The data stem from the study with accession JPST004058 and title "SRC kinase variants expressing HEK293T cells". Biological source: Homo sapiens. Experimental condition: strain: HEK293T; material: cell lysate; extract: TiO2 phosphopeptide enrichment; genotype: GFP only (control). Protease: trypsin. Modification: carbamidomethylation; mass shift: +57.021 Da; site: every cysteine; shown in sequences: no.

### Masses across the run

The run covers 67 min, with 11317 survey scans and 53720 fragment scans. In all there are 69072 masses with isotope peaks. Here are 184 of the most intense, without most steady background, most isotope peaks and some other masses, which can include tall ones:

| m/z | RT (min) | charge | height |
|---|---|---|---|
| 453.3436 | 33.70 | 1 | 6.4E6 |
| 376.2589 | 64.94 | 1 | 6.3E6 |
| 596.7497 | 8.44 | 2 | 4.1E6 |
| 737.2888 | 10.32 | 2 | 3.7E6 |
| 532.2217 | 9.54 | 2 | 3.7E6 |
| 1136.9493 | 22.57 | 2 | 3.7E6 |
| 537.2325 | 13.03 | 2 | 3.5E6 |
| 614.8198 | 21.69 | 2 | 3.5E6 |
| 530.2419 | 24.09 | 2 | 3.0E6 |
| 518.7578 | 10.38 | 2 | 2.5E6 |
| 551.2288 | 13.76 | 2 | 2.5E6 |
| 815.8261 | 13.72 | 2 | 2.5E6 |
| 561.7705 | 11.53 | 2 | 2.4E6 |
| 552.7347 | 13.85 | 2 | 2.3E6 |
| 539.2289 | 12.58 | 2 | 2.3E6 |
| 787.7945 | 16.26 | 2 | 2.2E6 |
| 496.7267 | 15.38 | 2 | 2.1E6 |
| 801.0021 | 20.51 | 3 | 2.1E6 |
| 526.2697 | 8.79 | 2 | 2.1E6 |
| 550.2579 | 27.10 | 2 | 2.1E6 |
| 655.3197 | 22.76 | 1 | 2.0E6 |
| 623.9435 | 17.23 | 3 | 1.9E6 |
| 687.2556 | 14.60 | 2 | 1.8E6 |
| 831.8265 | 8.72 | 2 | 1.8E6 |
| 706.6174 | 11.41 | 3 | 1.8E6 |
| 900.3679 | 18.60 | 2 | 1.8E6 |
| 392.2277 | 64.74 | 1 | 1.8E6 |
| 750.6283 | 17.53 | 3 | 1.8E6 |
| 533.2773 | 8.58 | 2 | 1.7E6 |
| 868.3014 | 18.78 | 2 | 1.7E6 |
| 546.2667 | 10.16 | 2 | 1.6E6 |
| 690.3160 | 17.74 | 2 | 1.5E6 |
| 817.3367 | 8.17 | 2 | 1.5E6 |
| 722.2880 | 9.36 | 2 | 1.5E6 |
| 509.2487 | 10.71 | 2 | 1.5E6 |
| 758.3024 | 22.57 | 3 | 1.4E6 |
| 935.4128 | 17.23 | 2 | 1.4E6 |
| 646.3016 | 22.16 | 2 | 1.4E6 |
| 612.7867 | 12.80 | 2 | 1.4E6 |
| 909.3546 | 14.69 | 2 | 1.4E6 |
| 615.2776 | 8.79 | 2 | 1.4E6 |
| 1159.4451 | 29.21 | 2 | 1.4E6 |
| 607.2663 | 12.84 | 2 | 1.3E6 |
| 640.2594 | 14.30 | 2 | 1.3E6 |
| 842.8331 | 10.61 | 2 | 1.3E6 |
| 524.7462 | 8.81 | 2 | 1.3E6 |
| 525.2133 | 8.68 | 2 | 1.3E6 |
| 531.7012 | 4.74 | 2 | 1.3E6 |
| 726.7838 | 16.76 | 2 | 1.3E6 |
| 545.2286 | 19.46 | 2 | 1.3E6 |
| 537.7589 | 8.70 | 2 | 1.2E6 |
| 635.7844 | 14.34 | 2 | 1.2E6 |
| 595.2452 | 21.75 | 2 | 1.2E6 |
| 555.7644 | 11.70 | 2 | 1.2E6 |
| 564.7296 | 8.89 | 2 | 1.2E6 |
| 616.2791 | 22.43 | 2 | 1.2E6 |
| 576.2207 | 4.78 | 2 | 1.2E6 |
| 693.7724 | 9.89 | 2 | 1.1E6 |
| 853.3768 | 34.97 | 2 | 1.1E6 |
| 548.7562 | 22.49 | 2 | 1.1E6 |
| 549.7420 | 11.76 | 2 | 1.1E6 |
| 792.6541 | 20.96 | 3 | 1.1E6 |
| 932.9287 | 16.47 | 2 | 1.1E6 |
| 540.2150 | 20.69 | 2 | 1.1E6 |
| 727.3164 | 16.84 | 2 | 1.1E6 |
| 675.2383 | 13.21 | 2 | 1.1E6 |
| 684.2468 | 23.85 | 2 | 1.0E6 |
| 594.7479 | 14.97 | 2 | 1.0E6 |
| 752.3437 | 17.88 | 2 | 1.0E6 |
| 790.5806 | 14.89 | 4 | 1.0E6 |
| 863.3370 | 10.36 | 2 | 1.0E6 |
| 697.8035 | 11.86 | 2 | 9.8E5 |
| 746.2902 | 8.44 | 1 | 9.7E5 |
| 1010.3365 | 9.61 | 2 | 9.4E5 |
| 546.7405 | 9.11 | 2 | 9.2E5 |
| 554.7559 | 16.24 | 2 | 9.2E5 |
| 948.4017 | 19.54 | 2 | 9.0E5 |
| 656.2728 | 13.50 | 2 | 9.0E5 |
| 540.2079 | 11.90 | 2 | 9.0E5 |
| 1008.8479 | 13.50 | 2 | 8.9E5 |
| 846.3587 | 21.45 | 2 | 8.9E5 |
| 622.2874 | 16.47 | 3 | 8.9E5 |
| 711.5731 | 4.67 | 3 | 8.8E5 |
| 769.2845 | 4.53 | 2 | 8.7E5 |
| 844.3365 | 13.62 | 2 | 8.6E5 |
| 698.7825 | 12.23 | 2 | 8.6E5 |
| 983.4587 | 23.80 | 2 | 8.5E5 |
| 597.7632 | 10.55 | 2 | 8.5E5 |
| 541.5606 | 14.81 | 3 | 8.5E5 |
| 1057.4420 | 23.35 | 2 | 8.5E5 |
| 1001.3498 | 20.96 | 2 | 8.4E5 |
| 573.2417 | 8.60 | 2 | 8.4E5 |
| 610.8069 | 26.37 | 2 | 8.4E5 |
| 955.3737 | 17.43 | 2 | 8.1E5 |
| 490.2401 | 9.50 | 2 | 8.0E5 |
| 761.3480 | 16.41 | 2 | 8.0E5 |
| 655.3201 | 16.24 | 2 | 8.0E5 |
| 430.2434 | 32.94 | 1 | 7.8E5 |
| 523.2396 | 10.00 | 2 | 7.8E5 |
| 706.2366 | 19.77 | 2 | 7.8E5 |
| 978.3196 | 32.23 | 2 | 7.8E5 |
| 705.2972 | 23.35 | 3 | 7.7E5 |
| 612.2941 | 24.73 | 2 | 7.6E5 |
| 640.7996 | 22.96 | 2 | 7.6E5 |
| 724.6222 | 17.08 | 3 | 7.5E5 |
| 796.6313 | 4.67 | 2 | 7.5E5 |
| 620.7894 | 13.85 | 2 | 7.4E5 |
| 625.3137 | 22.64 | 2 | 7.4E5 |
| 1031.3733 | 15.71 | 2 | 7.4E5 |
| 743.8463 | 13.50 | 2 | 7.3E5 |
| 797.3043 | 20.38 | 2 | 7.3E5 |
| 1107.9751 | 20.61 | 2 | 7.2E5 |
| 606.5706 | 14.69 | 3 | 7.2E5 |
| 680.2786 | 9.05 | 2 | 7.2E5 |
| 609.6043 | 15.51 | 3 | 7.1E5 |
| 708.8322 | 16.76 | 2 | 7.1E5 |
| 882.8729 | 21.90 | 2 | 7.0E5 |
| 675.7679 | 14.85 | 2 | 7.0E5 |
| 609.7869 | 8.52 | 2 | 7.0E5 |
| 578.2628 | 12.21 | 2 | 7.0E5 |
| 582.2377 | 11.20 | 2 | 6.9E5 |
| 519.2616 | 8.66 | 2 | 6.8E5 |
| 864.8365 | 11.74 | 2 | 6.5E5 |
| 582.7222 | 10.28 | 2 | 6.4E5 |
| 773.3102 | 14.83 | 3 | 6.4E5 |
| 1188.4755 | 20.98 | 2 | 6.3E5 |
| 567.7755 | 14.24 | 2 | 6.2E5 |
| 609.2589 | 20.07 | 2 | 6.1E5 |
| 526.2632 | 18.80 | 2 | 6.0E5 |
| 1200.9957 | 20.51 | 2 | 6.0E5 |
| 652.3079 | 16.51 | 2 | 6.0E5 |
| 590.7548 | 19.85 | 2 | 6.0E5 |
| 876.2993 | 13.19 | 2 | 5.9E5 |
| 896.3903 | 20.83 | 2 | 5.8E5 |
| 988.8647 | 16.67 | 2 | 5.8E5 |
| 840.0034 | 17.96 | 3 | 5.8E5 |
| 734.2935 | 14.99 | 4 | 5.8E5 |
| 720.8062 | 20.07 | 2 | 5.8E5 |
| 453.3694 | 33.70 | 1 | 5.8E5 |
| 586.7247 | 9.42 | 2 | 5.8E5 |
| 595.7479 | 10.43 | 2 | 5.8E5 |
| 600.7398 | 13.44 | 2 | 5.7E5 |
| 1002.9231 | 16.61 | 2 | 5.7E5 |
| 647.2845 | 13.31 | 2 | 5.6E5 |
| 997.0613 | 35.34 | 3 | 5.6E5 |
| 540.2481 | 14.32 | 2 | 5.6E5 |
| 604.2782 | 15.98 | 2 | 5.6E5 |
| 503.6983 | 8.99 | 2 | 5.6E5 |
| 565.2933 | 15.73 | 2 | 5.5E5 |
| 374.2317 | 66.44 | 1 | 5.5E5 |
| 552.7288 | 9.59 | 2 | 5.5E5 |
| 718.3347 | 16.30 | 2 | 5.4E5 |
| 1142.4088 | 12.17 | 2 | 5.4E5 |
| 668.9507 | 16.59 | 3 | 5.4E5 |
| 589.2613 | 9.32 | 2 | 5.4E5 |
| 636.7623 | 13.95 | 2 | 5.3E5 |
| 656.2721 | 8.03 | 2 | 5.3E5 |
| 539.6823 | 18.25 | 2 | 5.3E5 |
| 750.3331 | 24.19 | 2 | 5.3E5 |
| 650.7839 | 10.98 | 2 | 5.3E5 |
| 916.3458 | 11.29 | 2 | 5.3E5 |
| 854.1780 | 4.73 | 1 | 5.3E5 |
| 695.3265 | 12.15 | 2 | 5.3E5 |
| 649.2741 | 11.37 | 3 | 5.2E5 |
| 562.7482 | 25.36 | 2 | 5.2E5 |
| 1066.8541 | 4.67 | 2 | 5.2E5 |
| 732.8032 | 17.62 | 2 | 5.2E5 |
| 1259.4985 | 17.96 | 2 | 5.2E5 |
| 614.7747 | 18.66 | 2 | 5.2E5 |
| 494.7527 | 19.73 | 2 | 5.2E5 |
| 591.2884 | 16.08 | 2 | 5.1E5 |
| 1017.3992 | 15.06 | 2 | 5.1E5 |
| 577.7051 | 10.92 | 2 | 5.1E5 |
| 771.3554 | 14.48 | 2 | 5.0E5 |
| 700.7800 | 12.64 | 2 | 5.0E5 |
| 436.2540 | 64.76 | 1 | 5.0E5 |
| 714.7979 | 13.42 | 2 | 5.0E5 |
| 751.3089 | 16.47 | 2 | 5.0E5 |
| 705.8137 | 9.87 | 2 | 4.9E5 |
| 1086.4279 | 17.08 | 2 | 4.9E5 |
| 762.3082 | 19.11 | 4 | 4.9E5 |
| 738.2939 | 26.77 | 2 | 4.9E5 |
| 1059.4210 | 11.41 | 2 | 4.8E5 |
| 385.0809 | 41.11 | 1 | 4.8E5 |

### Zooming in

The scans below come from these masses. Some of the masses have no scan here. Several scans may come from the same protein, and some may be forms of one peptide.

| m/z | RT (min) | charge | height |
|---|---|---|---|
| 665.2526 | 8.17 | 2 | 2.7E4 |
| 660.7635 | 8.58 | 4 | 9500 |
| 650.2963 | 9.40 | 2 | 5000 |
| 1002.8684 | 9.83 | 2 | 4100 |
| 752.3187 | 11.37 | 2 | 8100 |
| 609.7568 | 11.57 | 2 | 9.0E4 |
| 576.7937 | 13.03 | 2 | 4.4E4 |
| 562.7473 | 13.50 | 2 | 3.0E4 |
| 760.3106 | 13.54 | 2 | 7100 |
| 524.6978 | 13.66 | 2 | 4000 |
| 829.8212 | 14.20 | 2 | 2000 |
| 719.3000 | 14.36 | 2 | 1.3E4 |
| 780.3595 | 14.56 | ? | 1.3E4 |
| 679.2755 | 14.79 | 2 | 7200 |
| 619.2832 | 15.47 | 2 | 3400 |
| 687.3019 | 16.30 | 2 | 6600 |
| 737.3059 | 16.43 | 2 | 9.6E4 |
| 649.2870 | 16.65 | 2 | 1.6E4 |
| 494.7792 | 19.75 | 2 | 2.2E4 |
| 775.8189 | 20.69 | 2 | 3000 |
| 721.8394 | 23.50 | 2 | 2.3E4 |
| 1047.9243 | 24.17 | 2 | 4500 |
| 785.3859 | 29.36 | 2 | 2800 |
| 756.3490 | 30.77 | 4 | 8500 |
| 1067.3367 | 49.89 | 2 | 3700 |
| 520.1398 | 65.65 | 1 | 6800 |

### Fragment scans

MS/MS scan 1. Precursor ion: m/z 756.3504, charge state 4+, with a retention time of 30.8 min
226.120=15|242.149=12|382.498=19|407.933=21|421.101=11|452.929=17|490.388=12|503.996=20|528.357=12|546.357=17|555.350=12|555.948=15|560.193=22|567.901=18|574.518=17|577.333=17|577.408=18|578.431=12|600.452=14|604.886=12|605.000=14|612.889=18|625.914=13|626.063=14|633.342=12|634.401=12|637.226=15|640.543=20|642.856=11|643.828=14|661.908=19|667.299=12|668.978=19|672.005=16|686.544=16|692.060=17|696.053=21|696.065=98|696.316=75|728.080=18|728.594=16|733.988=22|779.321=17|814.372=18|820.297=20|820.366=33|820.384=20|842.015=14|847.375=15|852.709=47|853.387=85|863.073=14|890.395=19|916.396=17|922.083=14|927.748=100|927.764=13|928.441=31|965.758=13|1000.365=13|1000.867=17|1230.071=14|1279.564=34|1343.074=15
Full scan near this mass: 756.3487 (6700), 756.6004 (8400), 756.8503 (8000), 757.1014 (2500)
Putative peptide: no peptide assigned

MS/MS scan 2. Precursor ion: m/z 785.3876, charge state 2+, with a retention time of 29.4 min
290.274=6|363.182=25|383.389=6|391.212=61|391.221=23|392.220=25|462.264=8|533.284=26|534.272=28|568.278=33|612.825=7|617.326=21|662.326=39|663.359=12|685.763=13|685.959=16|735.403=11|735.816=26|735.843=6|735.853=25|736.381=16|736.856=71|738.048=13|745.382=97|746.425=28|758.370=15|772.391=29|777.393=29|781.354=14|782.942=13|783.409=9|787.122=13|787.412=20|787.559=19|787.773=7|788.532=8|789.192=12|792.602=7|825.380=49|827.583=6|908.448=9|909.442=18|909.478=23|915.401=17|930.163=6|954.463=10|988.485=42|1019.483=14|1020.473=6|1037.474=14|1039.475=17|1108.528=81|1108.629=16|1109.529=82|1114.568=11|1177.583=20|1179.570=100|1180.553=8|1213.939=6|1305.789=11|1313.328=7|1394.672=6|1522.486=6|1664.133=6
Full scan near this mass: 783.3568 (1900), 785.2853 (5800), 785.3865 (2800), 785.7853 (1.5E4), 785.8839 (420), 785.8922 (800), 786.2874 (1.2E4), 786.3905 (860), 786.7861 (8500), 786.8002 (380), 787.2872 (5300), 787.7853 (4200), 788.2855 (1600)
Putative peptide: T[Phospho]PSLKGLMEAISDK
Confidence: uncertain
Other possibilities: TPS[Phospho]LKGLMEAISDK, outside chance
The fragments leave the site open.
What each peak is under the best match:
462.264,y4
533.284,y5
662.326,y6
777.393,b7
908.448,b8
1037.474,b9
1108.528,b10
1019.483,b9-H2O
736.381,prec-H3PO4^2+
1109.529,b10 13C

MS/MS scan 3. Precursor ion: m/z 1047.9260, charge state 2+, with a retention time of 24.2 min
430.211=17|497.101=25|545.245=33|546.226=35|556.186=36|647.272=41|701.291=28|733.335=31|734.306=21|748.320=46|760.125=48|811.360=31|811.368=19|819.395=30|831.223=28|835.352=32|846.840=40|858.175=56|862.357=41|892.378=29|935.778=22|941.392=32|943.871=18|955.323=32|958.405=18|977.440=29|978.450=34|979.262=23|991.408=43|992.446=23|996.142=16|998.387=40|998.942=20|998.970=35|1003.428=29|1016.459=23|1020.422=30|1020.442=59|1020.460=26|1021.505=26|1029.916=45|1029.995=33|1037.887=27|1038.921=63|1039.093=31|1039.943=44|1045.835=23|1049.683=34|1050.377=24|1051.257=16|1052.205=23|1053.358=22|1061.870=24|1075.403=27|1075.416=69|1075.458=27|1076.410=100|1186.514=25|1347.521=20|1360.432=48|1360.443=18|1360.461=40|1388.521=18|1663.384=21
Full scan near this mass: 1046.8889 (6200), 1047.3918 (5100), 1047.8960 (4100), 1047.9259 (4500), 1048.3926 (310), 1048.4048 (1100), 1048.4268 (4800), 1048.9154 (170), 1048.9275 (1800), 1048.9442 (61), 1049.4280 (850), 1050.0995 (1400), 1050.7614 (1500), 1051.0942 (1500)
Putative peptide: GGTTSWGTSGQPS[Phospho]PSYDSSR
Confidence: favoured
Other possibilities: GGTTSWGTSGQPSPSY[Phospho]DSSR, outside chance
The fragments leave the site open.
What each peak is under the best match:
811.360,y7
1075.403,y9
1347.521,y12
647.272,b7
748.320,b8
835.352,b9
892.378,b10
1020.442,b11
977.440,y9-H3PO4
1003.428,b11-NH3
1186.514,b13-H3PO4
992.446,a11
998.942,prec-H3PO4^2+
1038.921,prec-H2O^2+
978.450,y9-H3PO4 13C

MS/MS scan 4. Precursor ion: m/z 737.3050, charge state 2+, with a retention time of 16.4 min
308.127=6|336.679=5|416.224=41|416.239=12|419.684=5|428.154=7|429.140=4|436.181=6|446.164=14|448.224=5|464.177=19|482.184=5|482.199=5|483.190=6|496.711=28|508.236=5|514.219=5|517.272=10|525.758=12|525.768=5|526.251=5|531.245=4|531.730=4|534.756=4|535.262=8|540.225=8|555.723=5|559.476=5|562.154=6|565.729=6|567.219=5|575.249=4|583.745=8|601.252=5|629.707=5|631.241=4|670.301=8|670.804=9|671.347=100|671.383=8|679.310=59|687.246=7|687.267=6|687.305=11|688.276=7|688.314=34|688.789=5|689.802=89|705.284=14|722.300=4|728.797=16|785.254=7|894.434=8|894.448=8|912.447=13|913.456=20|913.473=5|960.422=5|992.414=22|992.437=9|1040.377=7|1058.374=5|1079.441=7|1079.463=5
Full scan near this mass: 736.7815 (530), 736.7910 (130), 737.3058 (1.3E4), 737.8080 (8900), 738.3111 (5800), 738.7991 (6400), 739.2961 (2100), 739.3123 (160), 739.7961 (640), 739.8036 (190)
Putative peptide: SGYSSPGS[Phospho]PGTPGSR
Confidence: probable
Other possibilities: SGYSS[Phospho]PGSPGTPGSR, outside chance
The fragments leave the site open.
What each peak is under the best match:
416.224,y4
517.272,y5
671.347,y7
419.684,y8^2+
992.414,y10
496.711,y10^2+
1079.441,y11
540.225,y11^2+
583.745,y12^2+
308.127,b3
482.184,b5
1058.374,b11
894.448,y10-H3PO4
534.756,y12-H3PO4^2+
464.177,b5-H2O
705.284,b8-H3PO4
785.254,b8-H2O
960.422,b11-H3PO4
1040.377,b11-H2O
688.314,prec-H3PO4^2+
728.797,prec-NH3^2+

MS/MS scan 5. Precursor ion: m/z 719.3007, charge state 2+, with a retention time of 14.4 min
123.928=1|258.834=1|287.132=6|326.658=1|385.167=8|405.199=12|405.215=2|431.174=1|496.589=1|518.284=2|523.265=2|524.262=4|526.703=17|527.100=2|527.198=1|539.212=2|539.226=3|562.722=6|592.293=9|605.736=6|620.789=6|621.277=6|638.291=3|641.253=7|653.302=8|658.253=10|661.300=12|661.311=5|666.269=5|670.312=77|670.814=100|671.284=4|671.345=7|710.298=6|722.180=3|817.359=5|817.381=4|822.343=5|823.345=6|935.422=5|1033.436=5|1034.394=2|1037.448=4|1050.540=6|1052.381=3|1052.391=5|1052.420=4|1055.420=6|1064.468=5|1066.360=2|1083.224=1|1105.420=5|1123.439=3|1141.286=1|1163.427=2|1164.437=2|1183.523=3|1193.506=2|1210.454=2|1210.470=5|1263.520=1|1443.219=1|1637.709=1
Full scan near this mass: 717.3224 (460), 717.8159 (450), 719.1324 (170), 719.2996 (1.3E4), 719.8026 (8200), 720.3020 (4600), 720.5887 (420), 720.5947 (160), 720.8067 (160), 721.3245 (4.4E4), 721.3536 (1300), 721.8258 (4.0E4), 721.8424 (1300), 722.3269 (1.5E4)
Putative peptide: VGASAHDDS[Phospho]LEEK
Confidence: secure
Other possibilities: none close
What each peak is:
405.199,y3
518.284,y4
1052.391,y8
526.703,y8^2+
1123.439,y9
1210.470,y10
605.736,y10^2+
641.253,y11^2+
523.265,b6
638.291,b7
817.359,y7-H3PO4
1034.394,y8-H2O
1105.420,y9-H2O
1183.523,y11-H3PO4
822.343,b9-H3PO4
935.422,b10-H3PO4
1064.468,b11-H3PO4
1193.506,b12-H3PO4
670.312,prec-H3PO4^2+
710.298,prec-H2O^2+
670.814,prec-H3PO4^2+ 13C

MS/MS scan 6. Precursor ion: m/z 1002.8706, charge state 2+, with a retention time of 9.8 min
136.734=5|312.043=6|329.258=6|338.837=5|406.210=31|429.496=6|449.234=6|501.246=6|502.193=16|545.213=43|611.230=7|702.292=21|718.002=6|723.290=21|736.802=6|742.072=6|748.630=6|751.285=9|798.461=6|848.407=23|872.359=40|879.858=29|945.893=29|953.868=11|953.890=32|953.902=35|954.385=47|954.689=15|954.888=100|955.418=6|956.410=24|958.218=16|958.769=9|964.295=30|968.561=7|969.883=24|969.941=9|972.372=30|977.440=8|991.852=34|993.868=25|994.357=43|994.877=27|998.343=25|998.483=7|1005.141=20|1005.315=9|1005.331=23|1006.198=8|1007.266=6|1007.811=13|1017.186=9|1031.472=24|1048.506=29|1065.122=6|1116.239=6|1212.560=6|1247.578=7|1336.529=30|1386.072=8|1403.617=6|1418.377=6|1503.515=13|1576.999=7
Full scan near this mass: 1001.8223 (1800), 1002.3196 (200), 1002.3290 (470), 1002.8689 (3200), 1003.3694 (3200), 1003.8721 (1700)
Putative peptide: [Gln->pyro-Glu]-QKM[Oxidation]DS[Phospho]DEDEKEGEEEK
Confidence: probable
Other possibilities: none close
What each peak is:
848.407,y7
977.440,y8
1336.529,y11
1503.515,y12
502.193,b4
702.292,y6-H2O
953.868,prec-H3PO4^2+
993.868,prec-H2O^2+
994.357,prec-NH3^2+

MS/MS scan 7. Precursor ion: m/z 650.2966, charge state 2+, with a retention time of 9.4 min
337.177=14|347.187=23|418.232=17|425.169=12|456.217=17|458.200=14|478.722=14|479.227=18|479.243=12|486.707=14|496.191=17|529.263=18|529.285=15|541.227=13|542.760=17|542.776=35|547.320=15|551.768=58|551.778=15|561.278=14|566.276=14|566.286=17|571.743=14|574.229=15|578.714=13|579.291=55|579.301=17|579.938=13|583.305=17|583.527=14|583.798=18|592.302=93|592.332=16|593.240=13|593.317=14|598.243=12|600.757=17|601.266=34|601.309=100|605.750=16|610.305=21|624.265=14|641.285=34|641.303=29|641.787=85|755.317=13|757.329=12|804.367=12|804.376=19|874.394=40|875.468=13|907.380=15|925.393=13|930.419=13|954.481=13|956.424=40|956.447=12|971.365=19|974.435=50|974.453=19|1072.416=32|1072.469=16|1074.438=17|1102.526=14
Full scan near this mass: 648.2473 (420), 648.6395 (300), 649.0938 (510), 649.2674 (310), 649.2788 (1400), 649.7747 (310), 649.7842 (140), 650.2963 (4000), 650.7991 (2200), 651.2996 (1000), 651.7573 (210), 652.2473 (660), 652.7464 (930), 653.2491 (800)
Putative peptide: VKTS[Phospho]EEQAEAK
Confidence: probable
Other possibilities: VKT[Phospho]SEEQAEAK, outside chance
The fragments leave the site open.
What each peak is under the best match:
347.187,y3
418.232,y4
804.376,y7
971.365,y8
1072.416,y9
600.757,y10^2+
529.263,y5-NH3
974.435,y9-H3PO4
1102.526,y10-H3PO4
551.768,y10-H3PO4^2+
601.309,prec-H3PO4^2+
641.285,prec-H2O^2+
641.787,prec-NH3^2+

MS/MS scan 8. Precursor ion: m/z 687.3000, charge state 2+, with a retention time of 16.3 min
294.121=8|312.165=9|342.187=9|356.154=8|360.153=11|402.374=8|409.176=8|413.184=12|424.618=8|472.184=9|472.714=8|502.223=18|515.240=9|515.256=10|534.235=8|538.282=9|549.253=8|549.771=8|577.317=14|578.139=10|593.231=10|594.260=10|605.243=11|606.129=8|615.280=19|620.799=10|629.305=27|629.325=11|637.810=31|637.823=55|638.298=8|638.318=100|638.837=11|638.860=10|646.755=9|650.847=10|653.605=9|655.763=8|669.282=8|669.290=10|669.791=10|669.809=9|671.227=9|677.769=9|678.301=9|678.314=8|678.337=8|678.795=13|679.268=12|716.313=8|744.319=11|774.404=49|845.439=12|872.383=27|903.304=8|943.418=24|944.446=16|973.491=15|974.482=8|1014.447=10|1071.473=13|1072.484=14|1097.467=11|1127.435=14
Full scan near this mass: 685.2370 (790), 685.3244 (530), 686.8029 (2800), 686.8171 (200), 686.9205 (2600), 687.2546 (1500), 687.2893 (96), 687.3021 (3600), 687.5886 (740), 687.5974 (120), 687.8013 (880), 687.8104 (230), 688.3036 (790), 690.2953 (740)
Putative peptide: GSGTGAAGAS[Phospho]DTTIK
Confidence: probable
Other possibilities: none close
What each peak is:
577.317,y5
744.319,y6
872.383,y8
943.418,y9
1014.447,y10
1071.473,y11
615.280,y13^2+
360.153,b5
502.223,b7
774.404,y8-H3PO4
845.439,y9-H3PO4
973.491,y11-H3PO4
413.184,b6-H2O
638.318,prec-H3PO4^2+
678.301,prec-H2O^2+
678.795,prec-NH3^2+
1072.484,y11 13C

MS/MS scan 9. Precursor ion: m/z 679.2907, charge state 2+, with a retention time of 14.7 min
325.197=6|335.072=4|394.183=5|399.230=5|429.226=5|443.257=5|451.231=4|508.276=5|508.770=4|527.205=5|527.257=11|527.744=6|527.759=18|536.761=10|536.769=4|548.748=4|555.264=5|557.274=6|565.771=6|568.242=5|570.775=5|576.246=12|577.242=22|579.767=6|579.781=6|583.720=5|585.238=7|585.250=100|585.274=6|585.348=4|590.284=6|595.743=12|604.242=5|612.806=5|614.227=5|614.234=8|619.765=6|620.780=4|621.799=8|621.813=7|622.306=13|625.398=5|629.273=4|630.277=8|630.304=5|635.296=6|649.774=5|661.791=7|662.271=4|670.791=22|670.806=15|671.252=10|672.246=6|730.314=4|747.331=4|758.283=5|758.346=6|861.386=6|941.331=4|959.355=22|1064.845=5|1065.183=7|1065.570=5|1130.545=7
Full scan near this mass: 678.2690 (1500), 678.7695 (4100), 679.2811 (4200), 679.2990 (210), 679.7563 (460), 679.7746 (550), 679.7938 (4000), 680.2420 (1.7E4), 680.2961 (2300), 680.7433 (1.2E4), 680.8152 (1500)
Putative peptide: TSPLNSSGSS[Phospho]QGR
Confidence: favoured
Other possibilities: TSPLNSSGS[Phospho]SQGR, outside chance
The fragments leave the site open.
What each peak is under the best match:
527.205,y4
614.227,y5
671.252,y6
758.283,y7
959.355,y9
585.250,y11^2+
399.230,b4
429.226,y4-H3PO4
747.331,y8-H3PO4
861.386,y9-H3PO4
941.331,y9-H2O
576.246,y11-H2O^2+
579.781,y12-H3PO4^2+
619.765,y12-H2O^2+
630.304,prec-H3PO4^2+
670.791,prec-NH3^2+

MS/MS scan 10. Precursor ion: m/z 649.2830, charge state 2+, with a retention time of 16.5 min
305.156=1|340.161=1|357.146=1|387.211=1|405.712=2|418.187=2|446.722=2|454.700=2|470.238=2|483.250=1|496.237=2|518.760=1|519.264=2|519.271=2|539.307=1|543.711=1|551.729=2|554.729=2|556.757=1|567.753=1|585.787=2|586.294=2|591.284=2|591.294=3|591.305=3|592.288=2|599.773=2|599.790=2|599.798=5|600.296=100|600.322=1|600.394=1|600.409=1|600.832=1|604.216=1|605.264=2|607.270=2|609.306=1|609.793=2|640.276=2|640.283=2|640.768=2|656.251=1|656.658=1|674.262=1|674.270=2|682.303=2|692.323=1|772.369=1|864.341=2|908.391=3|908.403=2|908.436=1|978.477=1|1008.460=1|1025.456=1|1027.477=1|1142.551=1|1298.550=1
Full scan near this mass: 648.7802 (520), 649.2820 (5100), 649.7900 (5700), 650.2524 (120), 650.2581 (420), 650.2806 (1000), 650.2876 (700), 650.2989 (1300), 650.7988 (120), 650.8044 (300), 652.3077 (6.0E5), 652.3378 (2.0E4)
Putative peptide: YPEPERPS[Phospho]SR
Confidence: uncertain
Other possibilities: YPEPERPSS[Phospho]R, uncertain
The fragments leave the site open.
What each peak is under the best match:
682.303,y5
908.403,y7
454.700,y7^2+
567.753,y9^2+
772.369,b6
405.712,y7-H3PO4^2+
470.238,y8-H3PO4^2+
518.760,y9-H3PO4^2+
1025.456,b9-H3PO4
600.296,prec-H3PO4^2+
640.276,prec-H2O^2+
640.768,prec-NH3^2+
609.306,int. PEPER

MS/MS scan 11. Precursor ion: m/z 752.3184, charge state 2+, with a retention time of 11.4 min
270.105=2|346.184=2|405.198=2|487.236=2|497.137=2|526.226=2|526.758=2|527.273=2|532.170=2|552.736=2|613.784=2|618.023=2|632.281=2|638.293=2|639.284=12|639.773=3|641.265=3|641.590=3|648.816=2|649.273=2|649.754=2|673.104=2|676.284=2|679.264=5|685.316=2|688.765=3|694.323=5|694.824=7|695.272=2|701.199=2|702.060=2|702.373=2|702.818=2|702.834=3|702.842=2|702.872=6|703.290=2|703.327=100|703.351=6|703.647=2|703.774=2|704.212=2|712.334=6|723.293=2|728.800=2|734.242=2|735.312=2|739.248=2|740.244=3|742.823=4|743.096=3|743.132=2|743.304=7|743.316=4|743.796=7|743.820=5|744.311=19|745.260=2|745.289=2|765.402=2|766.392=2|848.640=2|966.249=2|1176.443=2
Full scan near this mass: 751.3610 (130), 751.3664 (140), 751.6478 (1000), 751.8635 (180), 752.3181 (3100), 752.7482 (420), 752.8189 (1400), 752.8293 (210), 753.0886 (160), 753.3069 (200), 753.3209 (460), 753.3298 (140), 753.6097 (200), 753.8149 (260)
Putative peptide: GNRES[Phospho]DGFREEK
Confidence: probable
Other possibilities: none close
What each peak is:
405.198,y3
765.402,y6
1176.443,y9
739.248,b6
679.264,b11^2+
641.265,b6-H3PO4
703.327,prec-H3PO4^2+
743.304,prec-H2O^2+
743.796,prec-NH3^2+

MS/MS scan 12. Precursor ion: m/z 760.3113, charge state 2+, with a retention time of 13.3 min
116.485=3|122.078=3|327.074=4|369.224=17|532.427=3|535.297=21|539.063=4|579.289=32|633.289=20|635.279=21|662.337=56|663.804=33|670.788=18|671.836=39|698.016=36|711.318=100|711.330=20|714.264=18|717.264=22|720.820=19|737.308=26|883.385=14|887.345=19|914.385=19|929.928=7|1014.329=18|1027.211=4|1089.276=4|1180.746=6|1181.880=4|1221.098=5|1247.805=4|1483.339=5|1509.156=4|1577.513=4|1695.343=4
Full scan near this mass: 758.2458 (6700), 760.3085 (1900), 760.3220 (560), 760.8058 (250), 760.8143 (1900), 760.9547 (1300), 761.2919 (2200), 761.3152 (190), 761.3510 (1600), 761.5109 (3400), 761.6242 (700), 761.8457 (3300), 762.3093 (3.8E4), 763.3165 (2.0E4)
Putative peptide: no reliable match

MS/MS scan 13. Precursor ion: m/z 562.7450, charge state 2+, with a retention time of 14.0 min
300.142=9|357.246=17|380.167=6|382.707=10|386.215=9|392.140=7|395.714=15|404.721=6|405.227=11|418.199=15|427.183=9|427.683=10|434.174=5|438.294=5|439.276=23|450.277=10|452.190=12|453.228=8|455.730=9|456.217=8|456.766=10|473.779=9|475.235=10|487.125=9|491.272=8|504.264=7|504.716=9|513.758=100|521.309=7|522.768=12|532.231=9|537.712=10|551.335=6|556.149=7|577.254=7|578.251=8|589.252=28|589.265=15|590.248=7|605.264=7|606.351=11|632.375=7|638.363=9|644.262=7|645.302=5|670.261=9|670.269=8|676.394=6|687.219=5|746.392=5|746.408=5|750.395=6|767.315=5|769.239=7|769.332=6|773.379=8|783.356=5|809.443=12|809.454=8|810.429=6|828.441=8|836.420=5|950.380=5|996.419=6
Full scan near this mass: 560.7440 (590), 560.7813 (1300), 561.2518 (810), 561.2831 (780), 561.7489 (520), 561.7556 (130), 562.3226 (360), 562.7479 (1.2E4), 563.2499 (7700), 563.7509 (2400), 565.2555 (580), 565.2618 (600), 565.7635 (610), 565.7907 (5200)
Putative peptide: SMS[Phospho]TSGHPIK
Confidence: uncertain
Other possibilities: SMST[Phospho]SGHPIK, outside chance; S[Phospho]MSTSGHPIK, outside chance
The fragments leave the site open.
What each peak is under the best match:
357.246,y3
551.335,y5
638.363,y6
487.125,b4
404.721,y8-H3PO4^2+
556.149,b5-H2O
670.261,b7-H3PO4
767.315,b8-H3PO4
513.758,prec-H3PO4^2+
405.227,int. GHPI

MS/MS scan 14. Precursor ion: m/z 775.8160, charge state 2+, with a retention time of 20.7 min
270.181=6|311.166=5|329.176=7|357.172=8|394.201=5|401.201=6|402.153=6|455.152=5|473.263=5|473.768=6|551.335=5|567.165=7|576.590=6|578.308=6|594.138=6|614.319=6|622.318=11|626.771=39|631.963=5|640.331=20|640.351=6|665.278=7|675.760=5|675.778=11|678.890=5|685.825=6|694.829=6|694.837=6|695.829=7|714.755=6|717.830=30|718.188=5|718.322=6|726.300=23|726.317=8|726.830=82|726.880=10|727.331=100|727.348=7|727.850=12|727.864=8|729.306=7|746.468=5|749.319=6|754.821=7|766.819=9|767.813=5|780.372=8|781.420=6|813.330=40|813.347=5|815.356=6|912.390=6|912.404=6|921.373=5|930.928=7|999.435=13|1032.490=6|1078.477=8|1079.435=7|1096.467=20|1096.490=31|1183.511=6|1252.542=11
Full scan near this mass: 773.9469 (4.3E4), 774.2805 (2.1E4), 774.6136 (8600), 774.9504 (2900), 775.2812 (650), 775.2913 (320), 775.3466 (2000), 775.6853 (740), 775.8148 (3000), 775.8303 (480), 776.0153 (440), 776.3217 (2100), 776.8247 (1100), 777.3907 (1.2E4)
Putative peptide: SISS[Phospho]PSVSSETM[Oxidation]DK
Confidence: uncertain
Other possibilities: SIS[Phospho]SPSVSSETM[Oxidation]DK, outside chance
The fragments leave the site open.
What each peak is under the best match:
726.300,y6
813.330,y7
912.404,y8
999.435,y9
1096.490,y10
675.760,y12^2+
455.152,b4
1032.490,y10-CH4SO
1078.477,y10-H2O
1252.542,y12-H3PO4
626.771,y12-H3PO4^2+
357.172,b4-H3PO4
640.331,b7-H3PO4
726.830,prec-H3PO4^2+
766.819,prec-H2O^2+
727.331,prec-H3PO4^2+ 13C

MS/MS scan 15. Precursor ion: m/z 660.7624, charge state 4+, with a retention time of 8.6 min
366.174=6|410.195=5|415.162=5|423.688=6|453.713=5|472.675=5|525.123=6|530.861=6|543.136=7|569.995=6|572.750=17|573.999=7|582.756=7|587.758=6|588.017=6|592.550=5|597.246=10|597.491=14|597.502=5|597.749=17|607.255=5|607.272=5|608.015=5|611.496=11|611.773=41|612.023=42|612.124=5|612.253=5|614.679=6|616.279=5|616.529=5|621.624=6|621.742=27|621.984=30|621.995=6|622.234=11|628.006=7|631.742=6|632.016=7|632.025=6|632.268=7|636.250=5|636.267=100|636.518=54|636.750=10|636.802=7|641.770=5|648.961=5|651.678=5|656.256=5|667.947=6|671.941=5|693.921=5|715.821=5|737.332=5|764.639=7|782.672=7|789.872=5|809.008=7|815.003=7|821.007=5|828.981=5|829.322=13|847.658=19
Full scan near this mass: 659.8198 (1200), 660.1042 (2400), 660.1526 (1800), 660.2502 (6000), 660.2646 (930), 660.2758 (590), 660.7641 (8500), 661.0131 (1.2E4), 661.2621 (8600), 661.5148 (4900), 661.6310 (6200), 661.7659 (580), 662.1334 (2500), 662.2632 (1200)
Putative peptide: VGPGNHGTEGS[Phospho]GGERHSDTDS[Phospho]DRR
Confidence: outside chance
Other possibilities: VGPGNHGTEGS[Phospho]GGERHSDT[Phospho]DSDRR, outside chance; VGPGNHGT[Phospho]EGSGGERHSDTDS[Phospho]DRR, outside chance; VGPGNHGT[Phospho]EGSGGERHSDT[Phospho]DSDRR, outside chance
The fragments leave the site open.
What each peak is under the best match:
829.322,y6
415.162,y6^2+
472.675,y7^2+
621.742,y22^4+
847.658,y23^3+
453.713,b10^2+
366.174,y6-H3PO4^2+
423.688,y7-H3PO4^2+
636.267,prec-H3PO4^4+
656.256,prec-H2O^4+
621.995,y22^4+ 13C
636.518,prec-H3PO4^4+ 13C

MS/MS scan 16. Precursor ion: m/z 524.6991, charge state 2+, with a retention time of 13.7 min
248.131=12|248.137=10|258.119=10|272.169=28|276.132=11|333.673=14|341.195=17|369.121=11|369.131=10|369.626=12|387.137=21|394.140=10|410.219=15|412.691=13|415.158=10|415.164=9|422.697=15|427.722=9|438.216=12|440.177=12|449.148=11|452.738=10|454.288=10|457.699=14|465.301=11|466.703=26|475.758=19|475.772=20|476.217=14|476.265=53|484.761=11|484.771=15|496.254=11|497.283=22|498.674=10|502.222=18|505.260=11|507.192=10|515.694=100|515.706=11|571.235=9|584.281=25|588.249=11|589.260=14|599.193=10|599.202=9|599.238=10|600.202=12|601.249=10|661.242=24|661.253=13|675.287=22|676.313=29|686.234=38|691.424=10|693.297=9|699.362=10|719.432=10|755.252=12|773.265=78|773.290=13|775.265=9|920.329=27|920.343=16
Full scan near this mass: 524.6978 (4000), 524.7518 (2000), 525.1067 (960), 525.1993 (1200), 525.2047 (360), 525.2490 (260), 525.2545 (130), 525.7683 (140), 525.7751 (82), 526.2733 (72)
Putative peptide: QFSSCS[Phospho]PR
Confidence: secure
Other possibilities: none close
What each peak is:
272.169,y2
599.202,y4
686.234,y5
773.265,y6
387.137,y6^2+
920.329,y7
276.132,b2
341.195,y3-H3PO4
675.287,y6-H3PO4
755.252,y6-H2O
248.137,a2
515.694,prec-H2O^2+

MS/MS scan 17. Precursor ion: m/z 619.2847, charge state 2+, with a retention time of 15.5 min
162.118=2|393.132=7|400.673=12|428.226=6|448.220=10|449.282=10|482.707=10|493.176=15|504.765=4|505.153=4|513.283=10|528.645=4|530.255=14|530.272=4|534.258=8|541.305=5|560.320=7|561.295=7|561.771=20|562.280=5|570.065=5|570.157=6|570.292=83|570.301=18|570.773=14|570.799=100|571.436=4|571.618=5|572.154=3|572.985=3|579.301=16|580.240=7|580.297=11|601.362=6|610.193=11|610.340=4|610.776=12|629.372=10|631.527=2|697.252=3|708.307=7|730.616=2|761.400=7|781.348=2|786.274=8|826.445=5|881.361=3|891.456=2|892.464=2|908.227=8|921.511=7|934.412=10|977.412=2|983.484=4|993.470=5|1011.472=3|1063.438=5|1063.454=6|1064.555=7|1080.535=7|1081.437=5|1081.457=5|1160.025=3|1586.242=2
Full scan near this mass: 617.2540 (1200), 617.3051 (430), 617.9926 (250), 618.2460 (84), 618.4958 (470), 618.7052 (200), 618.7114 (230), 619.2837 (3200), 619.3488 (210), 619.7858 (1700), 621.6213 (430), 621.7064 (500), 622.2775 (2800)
Putative peptide: RAAELS[Phospho]PEER
Confidence: secure
Other possibilities: none close
What each peak is:
530.255,y4
697.252,y5
1081.457,y9
428.226,b4
541.305,b5
708.307,b6
934.412,b8
1063.438,b9
983.484,y9-H3PO4
610.340,b6-H3PO4
570.292,prec-H3PO4^2+
610.776,prec-NH3^2+
570.799,prec-H3PO4^2+ 13C

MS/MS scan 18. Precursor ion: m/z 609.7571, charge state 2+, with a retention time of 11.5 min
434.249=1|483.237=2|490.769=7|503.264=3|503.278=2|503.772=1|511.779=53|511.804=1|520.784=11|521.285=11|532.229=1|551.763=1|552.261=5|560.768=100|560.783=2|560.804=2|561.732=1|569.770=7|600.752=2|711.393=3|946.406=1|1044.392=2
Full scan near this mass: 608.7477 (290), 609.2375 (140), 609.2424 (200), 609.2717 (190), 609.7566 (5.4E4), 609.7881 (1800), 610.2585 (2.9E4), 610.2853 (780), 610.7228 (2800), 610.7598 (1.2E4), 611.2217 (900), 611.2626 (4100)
Putative peptide: ASGDLY[Phospho]EVER
Confidence: uncertain
Other possibilities: AS[Phospho]GDLYEVER, outside chance
The fragments leave the site open.
What each peak is under the best match:
1044.392,b9
560.768,prec-H3PO4^2+
600.752,prec-H2O^2+

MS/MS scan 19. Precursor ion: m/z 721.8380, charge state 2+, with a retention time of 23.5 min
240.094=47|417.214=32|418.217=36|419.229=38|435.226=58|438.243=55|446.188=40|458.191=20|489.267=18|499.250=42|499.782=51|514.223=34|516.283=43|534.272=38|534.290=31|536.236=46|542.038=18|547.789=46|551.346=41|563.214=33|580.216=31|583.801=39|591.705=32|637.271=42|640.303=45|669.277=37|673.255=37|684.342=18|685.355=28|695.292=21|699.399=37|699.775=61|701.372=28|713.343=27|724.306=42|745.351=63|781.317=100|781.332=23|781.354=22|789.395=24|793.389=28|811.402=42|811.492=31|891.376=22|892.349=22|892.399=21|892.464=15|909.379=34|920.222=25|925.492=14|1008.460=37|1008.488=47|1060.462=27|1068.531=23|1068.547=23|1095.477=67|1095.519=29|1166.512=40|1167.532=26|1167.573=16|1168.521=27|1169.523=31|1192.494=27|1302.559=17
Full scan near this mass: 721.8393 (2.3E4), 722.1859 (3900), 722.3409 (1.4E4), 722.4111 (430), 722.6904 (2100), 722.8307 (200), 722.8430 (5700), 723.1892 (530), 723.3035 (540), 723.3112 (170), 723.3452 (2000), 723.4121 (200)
Putative peptide: YIASVQGSTPS[Phospho]PR
Confidence: probable
Other possibilities: none close
What each peak is:
637.271,y5
724.306,y6
781.317,y7
909.379,y8
1008.460,y9
1095.477,y10
1166.512,y11
640.303,y12^2+
435.226,b4
534.290,b5
438.243,y4-H3PO4
811.402,y8-H3PO4
891.376,y8-H2O
892.349,y8-NH3
446.188,y8-H2O^2+
499.250,y10-H3PO4^2+
1068.547,y11-H3PO4
417.214,b4-H2O
516.283,b5-H2O
701.372,b7-H2O

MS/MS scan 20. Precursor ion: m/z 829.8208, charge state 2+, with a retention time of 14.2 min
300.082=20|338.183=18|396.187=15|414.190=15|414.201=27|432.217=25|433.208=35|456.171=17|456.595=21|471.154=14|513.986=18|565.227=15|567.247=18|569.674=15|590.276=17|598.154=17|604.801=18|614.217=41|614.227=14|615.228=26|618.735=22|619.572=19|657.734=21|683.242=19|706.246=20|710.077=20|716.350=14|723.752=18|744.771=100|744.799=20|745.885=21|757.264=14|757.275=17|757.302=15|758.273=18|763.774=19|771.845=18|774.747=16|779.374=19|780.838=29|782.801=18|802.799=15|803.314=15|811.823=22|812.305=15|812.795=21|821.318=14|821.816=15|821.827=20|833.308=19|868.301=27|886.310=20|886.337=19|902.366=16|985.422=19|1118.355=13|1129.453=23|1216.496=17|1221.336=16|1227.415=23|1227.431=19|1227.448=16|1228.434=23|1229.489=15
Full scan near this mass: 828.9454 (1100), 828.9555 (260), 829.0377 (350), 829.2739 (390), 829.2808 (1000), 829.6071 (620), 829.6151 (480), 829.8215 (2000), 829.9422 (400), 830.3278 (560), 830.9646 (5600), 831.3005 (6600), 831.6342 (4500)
Putative peptide: AVSSSPDEETGS[Phospho]PCR
Confidence: probable
Other possibilities: none close
What each peak is:
757.275,y6
886.310,y7
1227.431,y10
614.217,y10^2+
657.734,y11^2+
744.771,y13^2+
432.217,b5
902.366,b9
1227.448,b12
414.190,y3-H2O
868.301,y7-H2O
565.227,y10-H3PO4^2+
1216.496,y11-H3PO4
414.201,b5-H2O
985.422,b10-H2O
1129.453,b12-H3PO4
780.838,prec-H3PO4^2+
821.318,prec-NH3^2+
821.816,prec-NH3^2+ 13C
1228.434,y10 13C

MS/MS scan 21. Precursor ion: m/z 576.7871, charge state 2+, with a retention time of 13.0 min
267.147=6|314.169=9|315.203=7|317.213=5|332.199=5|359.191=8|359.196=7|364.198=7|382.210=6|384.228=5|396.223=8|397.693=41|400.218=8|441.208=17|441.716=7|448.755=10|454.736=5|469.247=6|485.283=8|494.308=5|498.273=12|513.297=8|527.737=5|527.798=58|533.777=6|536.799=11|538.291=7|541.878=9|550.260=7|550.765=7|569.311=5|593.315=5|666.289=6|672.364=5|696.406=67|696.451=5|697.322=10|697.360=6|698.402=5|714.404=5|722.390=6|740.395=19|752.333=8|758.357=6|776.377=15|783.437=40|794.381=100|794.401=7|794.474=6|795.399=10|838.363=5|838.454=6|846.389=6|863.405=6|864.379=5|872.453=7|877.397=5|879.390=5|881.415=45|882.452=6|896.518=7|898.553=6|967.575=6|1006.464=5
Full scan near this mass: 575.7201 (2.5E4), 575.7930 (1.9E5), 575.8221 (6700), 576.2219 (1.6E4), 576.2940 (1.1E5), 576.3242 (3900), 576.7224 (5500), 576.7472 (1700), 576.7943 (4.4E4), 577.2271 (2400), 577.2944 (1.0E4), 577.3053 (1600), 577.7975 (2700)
Putative peptide: SALSPSKS[Phospho]PAK
Confidence: probable
Other possibilities: SALSPS[Phospho]KSPAK, outside chance
The fragments leave the site open.
What each peak is under the best match:
315.203,y3
697.322,y6
794.381,y7
397.693,y7^2+
881.415,y8
441.208,y8^2+
359.191,b4
838.363,b8
1006.464,b10
384.228,y4-H3PO4
696.406,y7-H3PO4
776.377,y7-H2O
783.437,y8-H3PO4
863.405,y8-H2O
864.379,y8-NH3
896.518,y9-H3PO4
448.755,y9-H3PO4^2+
967.575,y10-H3PO4
740.395,b8-H3PO4
527.798,prec-H3PO4^2+
400.218,int. SPSK

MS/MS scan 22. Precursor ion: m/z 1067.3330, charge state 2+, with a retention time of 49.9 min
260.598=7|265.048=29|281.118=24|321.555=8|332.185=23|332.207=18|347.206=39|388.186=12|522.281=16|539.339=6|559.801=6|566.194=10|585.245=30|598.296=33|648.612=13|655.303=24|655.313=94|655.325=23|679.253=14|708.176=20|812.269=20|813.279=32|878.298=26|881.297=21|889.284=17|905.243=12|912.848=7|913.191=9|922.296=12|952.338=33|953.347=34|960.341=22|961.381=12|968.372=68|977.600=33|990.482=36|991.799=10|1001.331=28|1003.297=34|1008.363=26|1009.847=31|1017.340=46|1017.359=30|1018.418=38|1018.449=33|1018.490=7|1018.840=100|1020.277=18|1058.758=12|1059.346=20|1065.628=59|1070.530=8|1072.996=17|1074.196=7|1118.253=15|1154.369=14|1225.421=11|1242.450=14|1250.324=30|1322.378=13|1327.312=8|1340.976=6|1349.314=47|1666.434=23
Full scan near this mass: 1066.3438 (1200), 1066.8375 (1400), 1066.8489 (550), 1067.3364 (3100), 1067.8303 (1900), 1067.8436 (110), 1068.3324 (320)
Putative peptide: not identified

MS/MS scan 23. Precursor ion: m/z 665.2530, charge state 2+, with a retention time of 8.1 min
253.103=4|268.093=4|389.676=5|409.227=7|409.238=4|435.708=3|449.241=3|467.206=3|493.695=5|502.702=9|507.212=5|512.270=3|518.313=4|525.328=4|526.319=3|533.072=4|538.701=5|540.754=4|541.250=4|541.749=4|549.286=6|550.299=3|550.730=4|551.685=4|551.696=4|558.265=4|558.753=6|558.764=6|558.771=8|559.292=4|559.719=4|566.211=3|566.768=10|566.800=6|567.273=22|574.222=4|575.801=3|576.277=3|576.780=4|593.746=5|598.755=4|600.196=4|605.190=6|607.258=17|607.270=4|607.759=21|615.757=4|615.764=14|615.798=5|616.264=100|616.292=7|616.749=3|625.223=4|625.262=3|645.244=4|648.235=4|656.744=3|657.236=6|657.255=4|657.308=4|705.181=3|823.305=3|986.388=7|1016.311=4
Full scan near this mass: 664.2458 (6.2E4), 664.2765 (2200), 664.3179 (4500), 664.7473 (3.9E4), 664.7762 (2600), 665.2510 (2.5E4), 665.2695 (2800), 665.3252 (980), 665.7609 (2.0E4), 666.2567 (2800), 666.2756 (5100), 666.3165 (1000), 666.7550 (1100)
Putative peptide: LNS[Phospho]SNSAS[Phospho]PHR
Confidence: outside chance
Other possibilities: LNSS[Phospho]NSAS[Phospho]PHR, outside chance; LNSSNS[Phospho]AS[Phospho]PHR, outside chance
The fragments leave the site open.
What each peak is under the best match:
409.227,y3
551.685,y9^2+
549.286,y5-H3PO4
502.702,y9-H3PO4^2+
559.719,y10-H3PO4^2+
600.196,y10-NH3^2+
823.305,b8-H3PO4
616.264,prec-H3PO4^2+
656.744,prec-NH3^2+

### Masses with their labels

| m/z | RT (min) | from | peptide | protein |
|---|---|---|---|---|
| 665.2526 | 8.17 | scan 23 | LNS[Phospho]SNSAS[Phospho]PHR (site uncertain) | RANBP2 |
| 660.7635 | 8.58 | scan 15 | VGPGNHGTEGS[Phospho]GGERHSDTDS[Phospho]DRR (only a guess) | SEC62, if the peptide is right |
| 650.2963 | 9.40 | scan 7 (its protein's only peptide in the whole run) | VKTS[Phospho]EEQAEAK (site uncertain) | RABGGTA (rests on one peptide) |
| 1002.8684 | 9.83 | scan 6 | [Gln->pyro-Glu]-QKM[Oxidation]DS[Phospho]DEDEKEGEEEK | IWS1 |
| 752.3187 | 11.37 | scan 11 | GNRES[Phospho]DGFREEK | BCLAF1 |
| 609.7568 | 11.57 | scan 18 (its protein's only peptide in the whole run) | ASGDLY[Phospho]EVER (only a guess) | CDYL2, if the peptide is right (rests on one peptide) |
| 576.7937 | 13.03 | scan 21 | SALSPSKS[Phospho]PAK (site uncertain) | RANBP2 (or a close relative) |
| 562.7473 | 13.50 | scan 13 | SMS[Phospho]TSGHPIK (site uncertain) | MARK1 |
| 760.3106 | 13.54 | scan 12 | no label | - |
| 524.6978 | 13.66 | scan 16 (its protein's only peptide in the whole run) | QFSSCS[Phospho]PR | MAST2 (or a close relative) (rests on one peptide) |
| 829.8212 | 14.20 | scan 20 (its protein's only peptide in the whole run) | AVSSSPDEETGS[Phospho]PCR | BRME1 (rests on one peptide) |
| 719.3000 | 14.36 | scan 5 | VGASAHDDS[Phospho]LEEK | SLX4 |
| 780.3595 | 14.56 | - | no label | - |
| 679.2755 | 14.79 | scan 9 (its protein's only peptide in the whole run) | TSPLNSSGSS[Phospho]QGR (site uncertain) | PAPOLA (rests on one peptide) |
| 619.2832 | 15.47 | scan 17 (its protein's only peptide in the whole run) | RAAELS[Phospho]PEER | MEX3C (rests on one peptide) |
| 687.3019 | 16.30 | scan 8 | GSGTGAAGAS[Phospho]DTTIK | RANBP2 (or a close relative) |
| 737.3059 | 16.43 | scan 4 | SGYSSPGS[Phospho]PGTPGSR (site uncertain) | MAPT |
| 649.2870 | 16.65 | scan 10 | YPEPERPS[Phospho]SR (site uncertain) | SEC16A |
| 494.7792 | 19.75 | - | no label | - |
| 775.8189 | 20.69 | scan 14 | SISS[Phospho]PSVSSETM[Oxidation]DK (site uncertain) | RANBP2 |
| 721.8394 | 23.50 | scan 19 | YIASVQGSTPS[Phospho]PR | RANBP2 |
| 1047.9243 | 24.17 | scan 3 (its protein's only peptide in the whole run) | GGTTSWGTSGQPS[Phospho]PSYDSSR (uncertain) | TCF12, if the peptide is right (rests on one peptide) |
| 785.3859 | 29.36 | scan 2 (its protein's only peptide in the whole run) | T[Phospho]PSLKGLMEAISDK (site uncertain) | GRHL1 (rests on one peptide) |
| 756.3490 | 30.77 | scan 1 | no label | - |
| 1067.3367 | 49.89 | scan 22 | no label | - |
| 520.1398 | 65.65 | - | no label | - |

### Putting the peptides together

- Scans 8, 14, 19, 21 and 23: 5 peptides of E3 SUMO-protein ligase RanBP2 (RANBP2, P49792). These scans cover residues 11-23, 830-840, 2198-2212, 2273-2283 and 2802-2815 of its 3224 residues. 2 of the peptides could also come from a close relative.